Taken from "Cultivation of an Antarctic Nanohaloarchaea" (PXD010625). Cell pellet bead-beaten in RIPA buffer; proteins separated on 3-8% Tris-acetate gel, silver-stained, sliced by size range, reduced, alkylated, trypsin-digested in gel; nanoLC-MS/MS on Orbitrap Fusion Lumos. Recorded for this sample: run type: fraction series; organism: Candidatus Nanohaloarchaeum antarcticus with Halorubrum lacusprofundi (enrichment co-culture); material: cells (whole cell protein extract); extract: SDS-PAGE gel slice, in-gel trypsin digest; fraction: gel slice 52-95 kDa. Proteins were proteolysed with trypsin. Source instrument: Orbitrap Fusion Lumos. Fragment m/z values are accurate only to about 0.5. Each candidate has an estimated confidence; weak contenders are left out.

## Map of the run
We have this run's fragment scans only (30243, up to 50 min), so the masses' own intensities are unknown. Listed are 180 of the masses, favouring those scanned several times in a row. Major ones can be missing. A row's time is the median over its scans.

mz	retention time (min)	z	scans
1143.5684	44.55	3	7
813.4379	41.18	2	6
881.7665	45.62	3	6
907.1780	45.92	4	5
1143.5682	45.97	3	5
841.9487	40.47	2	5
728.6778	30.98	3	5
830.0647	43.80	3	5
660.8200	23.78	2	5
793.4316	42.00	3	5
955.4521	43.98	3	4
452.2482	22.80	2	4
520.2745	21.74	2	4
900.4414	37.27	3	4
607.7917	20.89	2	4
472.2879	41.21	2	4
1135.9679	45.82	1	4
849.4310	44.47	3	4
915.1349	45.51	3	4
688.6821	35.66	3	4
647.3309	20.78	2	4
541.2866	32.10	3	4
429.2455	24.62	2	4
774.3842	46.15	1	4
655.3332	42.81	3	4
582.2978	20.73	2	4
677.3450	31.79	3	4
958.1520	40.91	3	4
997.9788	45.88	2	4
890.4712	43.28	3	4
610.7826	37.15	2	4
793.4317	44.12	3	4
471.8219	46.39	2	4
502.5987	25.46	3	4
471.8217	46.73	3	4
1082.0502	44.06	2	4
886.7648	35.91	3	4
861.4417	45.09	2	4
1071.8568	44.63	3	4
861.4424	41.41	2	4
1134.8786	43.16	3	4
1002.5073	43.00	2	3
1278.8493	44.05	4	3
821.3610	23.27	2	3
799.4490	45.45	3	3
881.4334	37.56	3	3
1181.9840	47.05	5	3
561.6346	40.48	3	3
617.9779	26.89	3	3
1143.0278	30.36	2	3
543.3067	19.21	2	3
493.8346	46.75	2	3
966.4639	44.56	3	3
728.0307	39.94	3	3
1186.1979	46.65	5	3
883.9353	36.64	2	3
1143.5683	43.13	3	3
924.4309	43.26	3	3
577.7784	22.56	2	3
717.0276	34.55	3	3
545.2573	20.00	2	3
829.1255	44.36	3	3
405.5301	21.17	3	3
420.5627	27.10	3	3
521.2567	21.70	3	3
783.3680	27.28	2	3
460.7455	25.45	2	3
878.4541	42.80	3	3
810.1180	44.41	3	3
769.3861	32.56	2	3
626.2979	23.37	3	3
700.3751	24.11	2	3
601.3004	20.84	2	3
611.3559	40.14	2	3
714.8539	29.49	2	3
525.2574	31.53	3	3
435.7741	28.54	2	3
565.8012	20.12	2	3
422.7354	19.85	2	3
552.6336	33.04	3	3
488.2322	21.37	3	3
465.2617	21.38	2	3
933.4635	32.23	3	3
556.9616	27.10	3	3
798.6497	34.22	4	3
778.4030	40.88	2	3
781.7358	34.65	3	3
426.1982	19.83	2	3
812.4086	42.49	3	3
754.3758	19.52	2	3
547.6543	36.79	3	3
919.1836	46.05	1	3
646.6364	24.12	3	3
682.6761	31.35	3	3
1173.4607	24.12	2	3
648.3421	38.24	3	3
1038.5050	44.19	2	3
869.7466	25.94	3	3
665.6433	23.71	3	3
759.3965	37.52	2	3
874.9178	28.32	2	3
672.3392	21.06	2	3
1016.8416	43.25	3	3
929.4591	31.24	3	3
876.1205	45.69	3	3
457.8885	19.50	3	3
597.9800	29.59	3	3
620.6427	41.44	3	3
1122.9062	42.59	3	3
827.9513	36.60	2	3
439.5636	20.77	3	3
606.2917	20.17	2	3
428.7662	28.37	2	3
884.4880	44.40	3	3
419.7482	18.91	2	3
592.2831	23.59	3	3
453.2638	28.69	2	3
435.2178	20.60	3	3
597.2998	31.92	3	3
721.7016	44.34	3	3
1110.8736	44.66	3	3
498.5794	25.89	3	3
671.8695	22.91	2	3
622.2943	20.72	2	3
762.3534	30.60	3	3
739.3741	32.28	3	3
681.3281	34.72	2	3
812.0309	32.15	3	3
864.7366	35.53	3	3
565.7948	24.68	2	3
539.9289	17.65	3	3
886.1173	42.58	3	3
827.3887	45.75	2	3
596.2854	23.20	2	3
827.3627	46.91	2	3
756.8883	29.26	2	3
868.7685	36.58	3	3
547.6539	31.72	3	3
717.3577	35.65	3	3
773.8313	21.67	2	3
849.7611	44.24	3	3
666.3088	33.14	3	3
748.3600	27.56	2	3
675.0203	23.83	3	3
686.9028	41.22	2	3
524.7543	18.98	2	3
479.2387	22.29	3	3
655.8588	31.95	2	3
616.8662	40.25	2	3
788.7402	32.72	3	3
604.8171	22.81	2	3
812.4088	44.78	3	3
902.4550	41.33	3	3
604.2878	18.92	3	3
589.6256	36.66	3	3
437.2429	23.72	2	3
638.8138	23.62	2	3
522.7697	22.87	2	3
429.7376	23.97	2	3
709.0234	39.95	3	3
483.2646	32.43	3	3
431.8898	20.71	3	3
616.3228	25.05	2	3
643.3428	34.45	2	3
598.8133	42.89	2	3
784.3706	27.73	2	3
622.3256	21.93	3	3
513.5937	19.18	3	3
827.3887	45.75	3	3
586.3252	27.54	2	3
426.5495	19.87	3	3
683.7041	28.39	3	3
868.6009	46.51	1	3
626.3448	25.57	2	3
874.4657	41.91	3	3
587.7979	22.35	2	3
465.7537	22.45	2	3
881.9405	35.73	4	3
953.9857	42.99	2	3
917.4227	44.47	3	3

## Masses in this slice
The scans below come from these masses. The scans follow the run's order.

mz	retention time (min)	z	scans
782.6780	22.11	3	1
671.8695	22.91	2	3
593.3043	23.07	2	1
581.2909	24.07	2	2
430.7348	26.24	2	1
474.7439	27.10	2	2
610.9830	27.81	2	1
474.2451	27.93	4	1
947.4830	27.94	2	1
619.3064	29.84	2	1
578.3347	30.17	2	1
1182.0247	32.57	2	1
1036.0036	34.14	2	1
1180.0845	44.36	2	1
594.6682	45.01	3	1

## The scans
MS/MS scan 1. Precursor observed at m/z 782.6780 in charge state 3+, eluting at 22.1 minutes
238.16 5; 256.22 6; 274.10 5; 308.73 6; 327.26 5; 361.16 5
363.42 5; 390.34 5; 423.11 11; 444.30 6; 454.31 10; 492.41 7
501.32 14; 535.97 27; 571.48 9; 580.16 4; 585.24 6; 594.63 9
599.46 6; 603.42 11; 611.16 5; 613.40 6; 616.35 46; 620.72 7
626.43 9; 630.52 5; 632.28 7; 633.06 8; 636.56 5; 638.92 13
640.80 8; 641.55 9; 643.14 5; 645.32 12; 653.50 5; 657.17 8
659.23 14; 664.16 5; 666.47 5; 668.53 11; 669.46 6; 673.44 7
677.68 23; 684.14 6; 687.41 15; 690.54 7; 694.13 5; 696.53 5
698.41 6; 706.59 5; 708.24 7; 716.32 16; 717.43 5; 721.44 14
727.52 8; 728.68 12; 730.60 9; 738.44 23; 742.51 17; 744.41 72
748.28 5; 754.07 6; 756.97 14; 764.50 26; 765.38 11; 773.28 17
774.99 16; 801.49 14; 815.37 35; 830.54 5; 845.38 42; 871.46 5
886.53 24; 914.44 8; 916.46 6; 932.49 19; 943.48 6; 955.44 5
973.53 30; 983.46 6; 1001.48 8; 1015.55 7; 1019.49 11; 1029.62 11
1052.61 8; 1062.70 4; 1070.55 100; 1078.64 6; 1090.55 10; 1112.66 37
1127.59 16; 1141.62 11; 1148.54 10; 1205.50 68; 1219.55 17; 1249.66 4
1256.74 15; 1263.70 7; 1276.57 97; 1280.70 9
Peak identities: y6^2+ 308.73, y4 390.34, b4 or y5-18 501.32, y12^2+ 535.97, y13^2+ 571.48, b12^2+ 603.42, y6 616.35, b13^2+ 638.92, b6 645.32, y7 687.41, b7-18 698.41, b7 716.32, b7 M+1 717.43, y17-18^2+ 742.51, y8 744.41, y9 815.37, b18^2+ 830.54, b8 845.38, y10 886.53, b20^2+ or b9-18 914.44, b9 932.49, y11 973.53, b10-18 1001.48, b10 1019.49, y23-18^2+ 1029.62, y12 1070.55, b11 1090.55, y13 1141.62, b12 1205.50, y14 1256.74, b13 1276.57
Ranked matches: {"(cam)-RGDDGSAESSADAPSAAGAPESAGR": "very weak", "RGDD(cam)GSAESSADAPSAAGAPESAGR": "very weak", "RGD(cam)DGSAESSADAPSAAGAPESAGR": "very weak"}
The peaks do not settle the modification site.

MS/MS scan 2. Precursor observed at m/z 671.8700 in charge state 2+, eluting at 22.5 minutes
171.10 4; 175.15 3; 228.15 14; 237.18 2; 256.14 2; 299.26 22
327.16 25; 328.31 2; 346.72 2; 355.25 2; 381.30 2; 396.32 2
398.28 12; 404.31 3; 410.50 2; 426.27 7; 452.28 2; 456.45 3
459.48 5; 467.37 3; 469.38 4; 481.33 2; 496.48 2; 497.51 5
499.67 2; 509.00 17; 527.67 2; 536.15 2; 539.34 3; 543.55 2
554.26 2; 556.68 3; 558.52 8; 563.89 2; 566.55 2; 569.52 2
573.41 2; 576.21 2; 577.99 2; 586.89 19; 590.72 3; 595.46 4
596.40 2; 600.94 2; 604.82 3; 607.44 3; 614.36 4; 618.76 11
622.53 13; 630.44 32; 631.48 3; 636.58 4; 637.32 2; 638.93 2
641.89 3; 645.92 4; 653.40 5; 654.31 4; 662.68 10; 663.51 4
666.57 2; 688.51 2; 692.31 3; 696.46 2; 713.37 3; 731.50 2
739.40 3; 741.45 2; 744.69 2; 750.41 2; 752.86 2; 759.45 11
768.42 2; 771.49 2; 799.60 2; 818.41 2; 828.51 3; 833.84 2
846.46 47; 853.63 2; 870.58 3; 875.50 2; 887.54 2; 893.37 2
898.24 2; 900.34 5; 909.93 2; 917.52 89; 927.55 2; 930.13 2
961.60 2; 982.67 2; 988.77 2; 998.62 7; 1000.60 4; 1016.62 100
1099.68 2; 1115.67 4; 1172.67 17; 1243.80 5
Peak identities: b2 171.10, y1 175.15, b3 228.15, a4 299.26, b4 327.16, a5 398.28, y3 404.31, b5 426.27, a6 469.38, y9^2+ 509.00, y11^2+ 586.89, y12^2+ 622.53, y5 630.44, y5 M+1 631.48, p-18^2+ 662.68, b8 713.37, y6-18 741.45, y6 759.45, y7-18 828.51, y7 846.46, y8 917.52, y9-18 998.62, y9 1016.62, y10 1115.67, y11 1172.67, y12 1243.80
Ranked matches: {"VAGVVASEPETKR": "very strong"}

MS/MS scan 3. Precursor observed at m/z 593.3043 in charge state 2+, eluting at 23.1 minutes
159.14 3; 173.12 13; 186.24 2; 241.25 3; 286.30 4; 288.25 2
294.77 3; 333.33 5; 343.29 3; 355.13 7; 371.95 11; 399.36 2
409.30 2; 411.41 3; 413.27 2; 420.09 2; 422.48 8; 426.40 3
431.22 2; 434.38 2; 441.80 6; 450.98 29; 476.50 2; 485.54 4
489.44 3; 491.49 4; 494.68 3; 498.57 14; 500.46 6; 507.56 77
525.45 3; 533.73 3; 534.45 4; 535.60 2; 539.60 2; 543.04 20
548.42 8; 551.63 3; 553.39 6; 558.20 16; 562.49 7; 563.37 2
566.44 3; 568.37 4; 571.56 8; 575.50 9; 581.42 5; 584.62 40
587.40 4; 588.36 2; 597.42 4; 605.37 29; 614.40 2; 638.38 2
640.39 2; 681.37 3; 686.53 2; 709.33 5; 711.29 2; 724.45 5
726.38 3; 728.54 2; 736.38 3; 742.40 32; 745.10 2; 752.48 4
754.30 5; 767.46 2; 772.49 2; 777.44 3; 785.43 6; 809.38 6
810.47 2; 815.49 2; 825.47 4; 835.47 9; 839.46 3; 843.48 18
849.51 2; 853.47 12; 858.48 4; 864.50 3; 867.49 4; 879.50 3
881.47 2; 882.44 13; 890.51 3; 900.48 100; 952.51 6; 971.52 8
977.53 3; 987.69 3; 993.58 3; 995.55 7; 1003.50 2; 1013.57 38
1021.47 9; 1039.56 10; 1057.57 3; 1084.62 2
Peak identities: Imm-W 159.14, b2 173.12, b3 286.30, y2 333.33, b4 343.29, y7^2+ 371.95, y3 434.38, y9^2+ 450.98, y10^2+ 507.56, y11^2+ 543.04, y5 548.42, b6 581.42, p-18^2+ 584.62, y6-18 587.40, y6 605.37, b7 638.38, y7 742.40, b9 752.48, b10-18 835.47, y8 843.48, b10 853.47, y9-18 882.44, y9 900.48, y10-18 995.55, y10 1013.57, b11-18 1021.47, b11 1039.56, y11 1084.62
Ranked matches: {"TAIGTHGGGTWK": "very strong"}

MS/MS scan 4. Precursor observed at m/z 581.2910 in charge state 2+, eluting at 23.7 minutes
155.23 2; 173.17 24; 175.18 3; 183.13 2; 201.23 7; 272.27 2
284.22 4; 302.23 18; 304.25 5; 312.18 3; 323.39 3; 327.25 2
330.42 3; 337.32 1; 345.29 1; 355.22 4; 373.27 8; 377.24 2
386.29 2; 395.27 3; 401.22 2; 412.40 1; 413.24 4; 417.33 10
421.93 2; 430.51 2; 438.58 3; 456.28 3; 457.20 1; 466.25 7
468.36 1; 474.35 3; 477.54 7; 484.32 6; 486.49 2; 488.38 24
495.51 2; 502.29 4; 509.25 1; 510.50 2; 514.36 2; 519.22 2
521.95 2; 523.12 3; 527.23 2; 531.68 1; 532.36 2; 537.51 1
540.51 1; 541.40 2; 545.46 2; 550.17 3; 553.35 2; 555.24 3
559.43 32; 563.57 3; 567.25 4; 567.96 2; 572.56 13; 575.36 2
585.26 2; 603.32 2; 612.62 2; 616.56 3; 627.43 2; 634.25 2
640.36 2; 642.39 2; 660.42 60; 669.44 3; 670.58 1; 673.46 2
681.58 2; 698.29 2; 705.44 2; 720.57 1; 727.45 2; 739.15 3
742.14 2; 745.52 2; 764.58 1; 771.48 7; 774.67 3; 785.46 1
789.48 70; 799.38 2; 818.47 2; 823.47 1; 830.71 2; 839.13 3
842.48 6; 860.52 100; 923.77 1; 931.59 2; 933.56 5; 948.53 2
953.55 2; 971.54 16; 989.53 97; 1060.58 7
Peak identities: b2 173.17, y1 175.18, b3-18 284.22, b3 302.23, y2 304.25, b4-18 355.22, b4 373.27, y7^2+ 395.27, y3 417.33, b5-18 484.32, y4 488.38, b5 502.29, y5-18 541.40, y5 559.43, p-18^2+ 572.56, b6-18 585.26, y6-18 642.39, y6 660.42, b8-18 727.45, b8 745.52, y7-18 771.48, y7 789.48, y8-18 842.48, y8 860.52, y9-18 971.54, y9 989.53, y10 1060.58
Ranked matches: {"TAEAETAAIER": "very strong"}

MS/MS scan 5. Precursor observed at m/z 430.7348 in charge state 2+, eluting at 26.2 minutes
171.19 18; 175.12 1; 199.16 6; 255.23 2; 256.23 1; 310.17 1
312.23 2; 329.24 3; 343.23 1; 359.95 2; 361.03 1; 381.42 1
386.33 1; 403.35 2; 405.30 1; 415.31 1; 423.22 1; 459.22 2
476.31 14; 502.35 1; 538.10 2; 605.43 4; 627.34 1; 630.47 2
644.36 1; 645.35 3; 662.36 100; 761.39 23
Peak identities: a2 171.19, y1 175.12, b2 199.16, y3-17 312.23, y3 329.24, y4-17 459.22, y4 476.31, y5 605.43, y6-17 645.35, y6 662.36, y7 761.39
Ranked matches: {"VVGEFGPR": "very strong"}

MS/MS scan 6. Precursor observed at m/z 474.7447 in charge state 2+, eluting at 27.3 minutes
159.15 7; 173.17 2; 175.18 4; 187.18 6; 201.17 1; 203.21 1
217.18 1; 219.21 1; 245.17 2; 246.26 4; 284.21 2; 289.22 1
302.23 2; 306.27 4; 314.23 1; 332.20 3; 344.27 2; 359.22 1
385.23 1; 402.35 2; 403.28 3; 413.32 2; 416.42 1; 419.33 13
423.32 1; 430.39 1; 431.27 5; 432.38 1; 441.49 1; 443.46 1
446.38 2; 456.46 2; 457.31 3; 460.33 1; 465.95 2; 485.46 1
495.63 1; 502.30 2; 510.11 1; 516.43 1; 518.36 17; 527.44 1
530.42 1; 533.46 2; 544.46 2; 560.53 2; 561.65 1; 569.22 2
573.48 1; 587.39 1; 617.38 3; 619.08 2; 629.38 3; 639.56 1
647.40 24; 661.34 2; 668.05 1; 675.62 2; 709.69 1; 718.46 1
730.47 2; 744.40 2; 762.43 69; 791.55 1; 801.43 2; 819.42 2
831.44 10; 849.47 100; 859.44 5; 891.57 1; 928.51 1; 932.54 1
Peak identities: a2 159.15, y1 175.18, b2 187.18, b3-18 284.21, y2 306.27, y3-17 402.35, a4 403.28, y3 419.33, b4 431.27, b4 M+1 432.38, y4 518.36, y5-18 629.38, y5 647.40, y6-18 744.40, y6 762.43, y7-18 831.44, y7 849.47
Ranked matches: {"VSDEVLMR": "very strong"}

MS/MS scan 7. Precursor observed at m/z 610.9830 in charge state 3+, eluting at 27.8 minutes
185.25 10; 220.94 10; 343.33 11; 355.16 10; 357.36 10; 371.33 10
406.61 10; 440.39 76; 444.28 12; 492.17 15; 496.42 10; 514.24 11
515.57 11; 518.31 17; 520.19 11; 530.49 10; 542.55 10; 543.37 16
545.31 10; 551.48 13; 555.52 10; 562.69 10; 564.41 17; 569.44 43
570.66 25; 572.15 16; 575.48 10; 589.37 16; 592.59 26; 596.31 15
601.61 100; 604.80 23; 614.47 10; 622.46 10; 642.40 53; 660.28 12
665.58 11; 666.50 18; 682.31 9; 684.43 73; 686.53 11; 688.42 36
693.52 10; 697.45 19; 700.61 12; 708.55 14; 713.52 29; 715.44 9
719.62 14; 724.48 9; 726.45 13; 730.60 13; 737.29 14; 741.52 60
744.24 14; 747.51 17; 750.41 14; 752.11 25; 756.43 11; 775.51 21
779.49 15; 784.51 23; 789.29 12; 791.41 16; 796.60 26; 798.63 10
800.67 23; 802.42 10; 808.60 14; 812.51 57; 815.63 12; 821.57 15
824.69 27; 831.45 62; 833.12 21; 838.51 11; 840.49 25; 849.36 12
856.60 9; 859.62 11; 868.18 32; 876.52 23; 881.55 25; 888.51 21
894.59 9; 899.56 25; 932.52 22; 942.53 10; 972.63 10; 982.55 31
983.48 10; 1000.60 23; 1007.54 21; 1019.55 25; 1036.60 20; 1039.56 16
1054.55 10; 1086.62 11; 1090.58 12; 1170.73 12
Peak identities: y3 343.33, b3 357.36, b7^2+ 371.33, y4 440.39, b5 543.37, y5 569.44, a6 614.47, b6 642.40, y6 684.43, a7 713.52, b7-17 724.48, b7 741.52, b8 812.51, y7 831.45, b9-18 881.55, b9 899.56, y8 932.52, b10-18 982.55, b10-18 M+1 983.48, b10 1000.60, y9 1019.55, y10 1090.58
Ranked matches: {"TVRGEVVASTFDEPPAR": "very strong"}

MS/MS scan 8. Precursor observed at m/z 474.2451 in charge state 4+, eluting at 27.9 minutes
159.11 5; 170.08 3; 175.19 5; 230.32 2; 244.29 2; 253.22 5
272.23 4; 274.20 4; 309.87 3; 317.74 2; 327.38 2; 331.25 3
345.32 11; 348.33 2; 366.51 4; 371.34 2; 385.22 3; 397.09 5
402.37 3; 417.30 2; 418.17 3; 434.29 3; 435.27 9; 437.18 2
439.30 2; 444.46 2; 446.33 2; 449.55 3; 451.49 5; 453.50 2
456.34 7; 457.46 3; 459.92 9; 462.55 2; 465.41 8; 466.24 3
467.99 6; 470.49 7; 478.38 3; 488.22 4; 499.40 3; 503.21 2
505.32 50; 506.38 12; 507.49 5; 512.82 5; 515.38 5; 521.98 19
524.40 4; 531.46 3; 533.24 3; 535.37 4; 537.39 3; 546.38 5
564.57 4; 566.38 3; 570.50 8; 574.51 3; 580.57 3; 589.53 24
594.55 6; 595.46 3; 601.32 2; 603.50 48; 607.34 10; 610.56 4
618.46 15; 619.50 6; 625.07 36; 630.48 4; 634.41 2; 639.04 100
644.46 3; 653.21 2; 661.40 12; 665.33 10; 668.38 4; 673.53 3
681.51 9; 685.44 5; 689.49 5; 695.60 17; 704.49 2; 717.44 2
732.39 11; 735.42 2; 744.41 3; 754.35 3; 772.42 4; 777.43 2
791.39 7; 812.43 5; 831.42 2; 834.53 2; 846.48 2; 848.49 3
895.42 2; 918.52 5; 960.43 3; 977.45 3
Peak identities: y1 175.19, y2 274.20, y3 345.32, y12-18^3+ 459.92, y4 505.32, y4 M+1 506.38, b9^2+ 521.98, b10^2+ 603.50, y5 618.46, y5 M+1 619.50, b11^2+ 639.04, y6 689.49, b12^2+ 695.60
Ranked matches: {"RVEDRLEGSYAIC(cam)AVR": "very strong"}

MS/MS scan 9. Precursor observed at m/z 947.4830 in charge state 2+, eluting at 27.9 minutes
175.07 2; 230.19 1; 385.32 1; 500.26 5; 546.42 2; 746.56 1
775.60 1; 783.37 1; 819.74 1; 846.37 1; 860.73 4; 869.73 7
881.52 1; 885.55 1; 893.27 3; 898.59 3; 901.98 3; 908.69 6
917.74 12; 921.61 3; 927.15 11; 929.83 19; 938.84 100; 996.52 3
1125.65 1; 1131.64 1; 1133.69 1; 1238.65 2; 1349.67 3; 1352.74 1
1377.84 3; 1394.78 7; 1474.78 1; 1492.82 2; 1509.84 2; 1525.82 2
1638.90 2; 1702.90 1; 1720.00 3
Peak identities: b3 385.32, b4 500.26, y15^2+ 869.73, b7-17 881.52, b7 898.59, y8-18 921.61, p-18^2+ 938.84, y9 996.52, y11 1238.65, y12-17 1377.84, y12 1394.78, b15-17 1702.90
Ranked matches: {"RVEDRLEGSYAIC(cam)AVR": "very strong"}

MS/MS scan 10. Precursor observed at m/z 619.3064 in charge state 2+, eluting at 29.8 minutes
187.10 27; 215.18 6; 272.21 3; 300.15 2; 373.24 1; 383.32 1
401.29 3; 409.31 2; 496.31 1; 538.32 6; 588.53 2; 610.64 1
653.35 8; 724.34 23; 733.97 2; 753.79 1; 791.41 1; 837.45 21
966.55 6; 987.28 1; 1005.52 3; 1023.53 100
Peak identities: a2 187.10, b2 215.18, b3 272.21, a4 373.24, b4-18 383.32, b4 401.29, y3 409.31, b5-18 496.31, y4 538.32, y5 653.35, y6 724.34, y7 837.45, y8 966.55, y9-18 1005.52, y9 1023.53
Ranked matches: {"TIGEIADEYAR": "very strong"}

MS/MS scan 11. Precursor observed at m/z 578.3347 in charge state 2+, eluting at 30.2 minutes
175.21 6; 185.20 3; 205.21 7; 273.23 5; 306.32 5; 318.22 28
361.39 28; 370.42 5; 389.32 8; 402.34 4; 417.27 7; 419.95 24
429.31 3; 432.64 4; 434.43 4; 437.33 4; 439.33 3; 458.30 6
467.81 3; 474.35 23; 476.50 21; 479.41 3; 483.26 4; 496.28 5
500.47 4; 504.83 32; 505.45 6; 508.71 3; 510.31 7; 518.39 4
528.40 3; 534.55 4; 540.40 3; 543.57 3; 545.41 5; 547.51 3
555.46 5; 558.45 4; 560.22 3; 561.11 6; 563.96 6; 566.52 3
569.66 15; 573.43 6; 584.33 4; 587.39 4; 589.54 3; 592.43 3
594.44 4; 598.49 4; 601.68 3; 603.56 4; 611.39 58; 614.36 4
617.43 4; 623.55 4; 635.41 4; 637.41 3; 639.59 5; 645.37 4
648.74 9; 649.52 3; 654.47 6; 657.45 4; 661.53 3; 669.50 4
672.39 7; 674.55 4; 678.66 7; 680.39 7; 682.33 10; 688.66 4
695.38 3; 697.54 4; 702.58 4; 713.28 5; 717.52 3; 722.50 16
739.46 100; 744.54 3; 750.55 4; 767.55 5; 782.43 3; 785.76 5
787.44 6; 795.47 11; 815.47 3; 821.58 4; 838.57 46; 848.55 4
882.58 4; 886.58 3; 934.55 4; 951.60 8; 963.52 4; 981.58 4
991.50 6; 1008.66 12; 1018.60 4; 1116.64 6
Peak identities: y1 175.21, b2 205.21, b3 318.22, y3 or y6-18^2+ 361.39, a4 389.32, b4 417.27, y7^2+ 419.95, y4 474.35, y8^2+ 476.50, y9^2+ 504.83, b5-17 528.40, b5 545.41, p-18^2+ 569.66, y5 611.39, b6 682.33, y6-17 722.50, y6 739.46, b7 795.47, y7 838.57, b8 882.58, y8-17 934.55, y8 951.60, b9 981.58, y9 1008.66
Ranked matches: {"FGLVQHLSVR": "very strong"}

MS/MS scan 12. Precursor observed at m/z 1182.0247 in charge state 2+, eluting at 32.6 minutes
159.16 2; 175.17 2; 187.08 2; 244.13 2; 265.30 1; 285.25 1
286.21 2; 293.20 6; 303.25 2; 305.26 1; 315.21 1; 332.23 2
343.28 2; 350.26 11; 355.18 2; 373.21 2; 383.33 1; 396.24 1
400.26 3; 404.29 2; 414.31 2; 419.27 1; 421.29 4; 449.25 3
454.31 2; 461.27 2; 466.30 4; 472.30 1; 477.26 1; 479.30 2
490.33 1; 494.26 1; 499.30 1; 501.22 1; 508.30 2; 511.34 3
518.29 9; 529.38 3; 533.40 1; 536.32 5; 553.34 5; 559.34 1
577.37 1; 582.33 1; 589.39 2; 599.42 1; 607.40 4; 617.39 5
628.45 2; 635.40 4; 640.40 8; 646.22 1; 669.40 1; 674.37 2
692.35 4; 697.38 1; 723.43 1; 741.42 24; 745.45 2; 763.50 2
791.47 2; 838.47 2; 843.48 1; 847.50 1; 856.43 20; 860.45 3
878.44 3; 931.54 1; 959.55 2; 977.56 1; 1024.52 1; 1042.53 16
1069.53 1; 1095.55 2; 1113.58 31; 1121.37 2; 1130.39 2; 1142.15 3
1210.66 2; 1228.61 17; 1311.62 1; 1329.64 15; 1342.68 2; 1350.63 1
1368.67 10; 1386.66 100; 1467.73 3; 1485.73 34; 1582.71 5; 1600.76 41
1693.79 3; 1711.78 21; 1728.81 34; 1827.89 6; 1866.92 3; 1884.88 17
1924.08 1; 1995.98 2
Peak identities: -
Ranked matches: no reliable match

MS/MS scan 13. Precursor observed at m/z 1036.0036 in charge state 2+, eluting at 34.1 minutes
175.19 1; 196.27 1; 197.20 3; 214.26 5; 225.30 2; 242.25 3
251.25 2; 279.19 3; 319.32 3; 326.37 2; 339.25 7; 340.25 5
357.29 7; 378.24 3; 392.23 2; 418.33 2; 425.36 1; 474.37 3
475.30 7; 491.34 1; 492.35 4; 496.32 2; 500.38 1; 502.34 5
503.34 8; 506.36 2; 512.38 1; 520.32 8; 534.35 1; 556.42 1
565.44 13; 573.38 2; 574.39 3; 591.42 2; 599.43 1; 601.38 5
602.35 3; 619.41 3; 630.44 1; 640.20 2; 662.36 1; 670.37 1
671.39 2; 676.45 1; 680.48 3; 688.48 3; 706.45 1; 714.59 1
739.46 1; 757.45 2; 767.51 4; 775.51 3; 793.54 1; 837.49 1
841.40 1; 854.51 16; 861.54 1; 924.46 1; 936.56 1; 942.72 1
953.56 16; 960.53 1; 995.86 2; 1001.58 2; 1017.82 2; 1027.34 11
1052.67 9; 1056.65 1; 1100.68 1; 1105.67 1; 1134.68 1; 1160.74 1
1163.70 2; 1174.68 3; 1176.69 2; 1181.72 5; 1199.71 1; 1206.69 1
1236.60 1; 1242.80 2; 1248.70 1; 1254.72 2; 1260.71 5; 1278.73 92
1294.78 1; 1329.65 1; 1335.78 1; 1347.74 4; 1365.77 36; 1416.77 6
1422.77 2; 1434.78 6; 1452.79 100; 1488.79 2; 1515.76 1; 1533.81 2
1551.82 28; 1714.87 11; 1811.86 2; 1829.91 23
Peak identities: a2 214.26, b2 242.25, y3 319.32, b3-18 339.25, b3 357.29, y4 418.33, a4 492.35, b4-18 502.34, b4-17 503.34, b4 520.32, y5 565.44, b5-18 601.38, b5 619.41, y6 680.48, b6-18 688.48, y7 767.51, b7-18 775.51, y8 854.51, y9 953.56, p-18^2+ 1027.34, y10 1052.67, y11 1181.72, y12-18 1260.71, y12 1278.73, y13-18 1347.74, y13 1365.77, y14-18 1434.78, y14 1452.79, y15-18 1533.81, y15 1551.82, y16 1714.87, y17-18 1811.86, y17 1829.91
Ranked matches: {"QIDYVSSPEVVSSDFVGSR": "very strong"}

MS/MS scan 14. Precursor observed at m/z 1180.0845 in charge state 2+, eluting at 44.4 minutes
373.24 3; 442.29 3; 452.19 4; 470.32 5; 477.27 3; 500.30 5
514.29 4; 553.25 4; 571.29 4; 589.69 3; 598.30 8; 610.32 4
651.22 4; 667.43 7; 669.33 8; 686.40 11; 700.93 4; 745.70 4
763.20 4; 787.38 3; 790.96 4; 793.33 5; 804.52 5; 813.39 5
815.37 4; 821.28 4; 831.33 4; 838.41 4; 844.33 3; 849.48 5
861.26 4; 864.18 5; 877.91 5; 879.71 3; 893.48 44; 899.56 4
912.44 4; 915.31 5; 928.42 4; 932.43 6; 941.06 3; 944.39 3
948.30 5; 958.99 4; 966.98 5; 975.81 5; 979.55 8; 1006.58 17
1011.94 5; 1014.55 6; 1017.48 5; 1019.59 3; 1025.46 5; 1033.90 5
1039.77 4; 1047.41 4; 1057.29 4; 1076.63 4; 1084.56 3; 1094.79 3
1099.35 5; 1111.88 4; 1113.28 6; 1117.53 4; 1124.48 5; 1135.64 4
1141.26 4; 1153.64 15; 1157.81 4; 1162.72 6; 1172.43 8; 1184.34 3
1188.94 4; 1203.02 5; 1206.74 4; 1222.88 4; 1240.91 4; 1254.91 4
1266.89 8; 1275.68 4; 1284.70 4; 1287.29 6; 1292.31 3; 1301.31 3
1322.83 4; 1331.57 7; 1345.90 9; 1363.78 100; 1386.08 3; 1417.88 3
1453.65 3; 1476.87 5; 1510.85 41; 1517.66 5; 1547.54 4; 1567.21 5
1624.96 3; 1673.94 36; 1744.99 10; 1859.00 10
Peak identities: b4 373.24, b6-17 598.30, y5 667.43, b7-17 669.33, b7 686.40, b8-18 831.33, b8 849.48, y7 893.48, b9-17 979.55, y8 1006.58, b10-17 1076.63, y9-18 1135.64, y9 1153.64, b11 1206.74, y11-18 1345.90, y11 1363.78, y12 1510.85, y13 1673.94, y14 1744.99, y15 1859.00
Ranked matches: {"DTGVQNAYFPLFIPESYLER": "very strong"}

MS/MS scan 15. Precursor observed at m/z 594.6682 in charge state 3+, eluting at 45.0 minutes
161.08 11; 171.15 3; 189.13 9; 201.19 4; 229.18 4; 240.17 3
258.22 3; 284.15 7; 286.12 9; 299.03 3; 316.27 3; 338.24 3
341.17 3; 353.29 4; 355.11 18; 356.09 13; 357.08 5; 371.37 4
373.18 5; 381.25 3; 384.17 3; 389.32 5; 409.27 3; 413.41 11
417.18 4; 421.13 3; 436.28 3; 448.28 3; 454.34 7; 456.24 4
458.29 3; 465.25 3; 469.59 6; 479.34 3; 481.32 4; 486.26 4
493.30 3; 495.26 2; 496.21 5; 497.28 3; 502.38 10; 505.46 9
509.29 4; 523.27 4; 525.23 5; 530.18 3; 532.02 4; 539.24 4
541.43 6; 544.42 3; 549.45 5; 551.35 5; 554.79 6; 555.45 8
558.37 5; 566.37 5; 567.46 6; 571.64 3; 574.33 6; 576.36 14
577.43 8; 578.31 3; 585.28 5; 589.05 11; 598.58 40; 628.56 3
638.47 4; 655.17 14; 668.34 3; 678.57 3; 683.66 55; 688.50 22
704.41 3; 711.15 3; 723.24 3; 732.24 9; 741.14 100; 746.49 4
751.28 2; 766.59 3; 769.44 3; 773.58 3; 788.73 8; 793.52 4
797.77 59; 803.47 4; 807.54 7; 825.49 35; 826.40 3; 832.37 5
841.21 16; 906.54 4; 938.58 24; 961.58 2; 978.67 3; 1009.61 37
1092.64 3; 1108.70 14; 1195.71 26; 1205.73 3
Peak identities: a2 161.08, b2-18 171.15, b2 189.13, y2-18 258.22, b3-18 284.15, y3 389.32, y6^2+ 413.41, b4 417.18, b10^2+ 479.34, y4 502.38, y8^2+ 505.46, p-18^3+ 589.05, y10^2+ 598.58, y11^2+ 655.17, y12^2+ 683.66, y5 688.50, y13^2+ 741.14, b8 773.58, y14^2+ 797.77, y6 825.49, y6 M+1 826.40, y15^2+ 841.21, y7 938.58, y8 1009.61, y9 1108.70, y10 1195.71
Ranked matches: {"TSLDGLSVALHWLITR": "very strong"}

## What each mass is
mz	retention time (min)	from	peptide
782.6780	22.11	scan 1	(cam)-RGDDGSAESSADAPSAAGAPESAGR (only a guess)
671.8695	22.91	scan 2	VAGVVASEPETKR
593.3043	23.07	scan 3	TAIGTHGGGTWK
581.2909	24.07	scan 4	TAEAETAAIER
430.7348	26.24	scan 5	VVGEFGPR
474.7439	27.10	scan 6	VSDEVLMR
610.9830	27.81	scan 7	TVRGEVVASTFDEPPAR
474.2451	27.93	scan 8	RVEDRLEGSYAIC(cam)AVR
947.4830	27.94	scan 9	RVEDRLEGSYAIC(cam)AVR
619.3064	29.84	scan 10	TIGEIADEYAR
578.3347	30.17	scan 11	FGLVQHLSVR
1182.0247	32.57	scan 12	unknown
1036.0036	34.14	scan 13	QIDYVSSPEVVSSDFVGSR
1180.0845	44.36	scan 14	DTGVQNAYFPLFIPESYLER
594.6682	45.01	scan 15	TSLDGLSVALHWLITR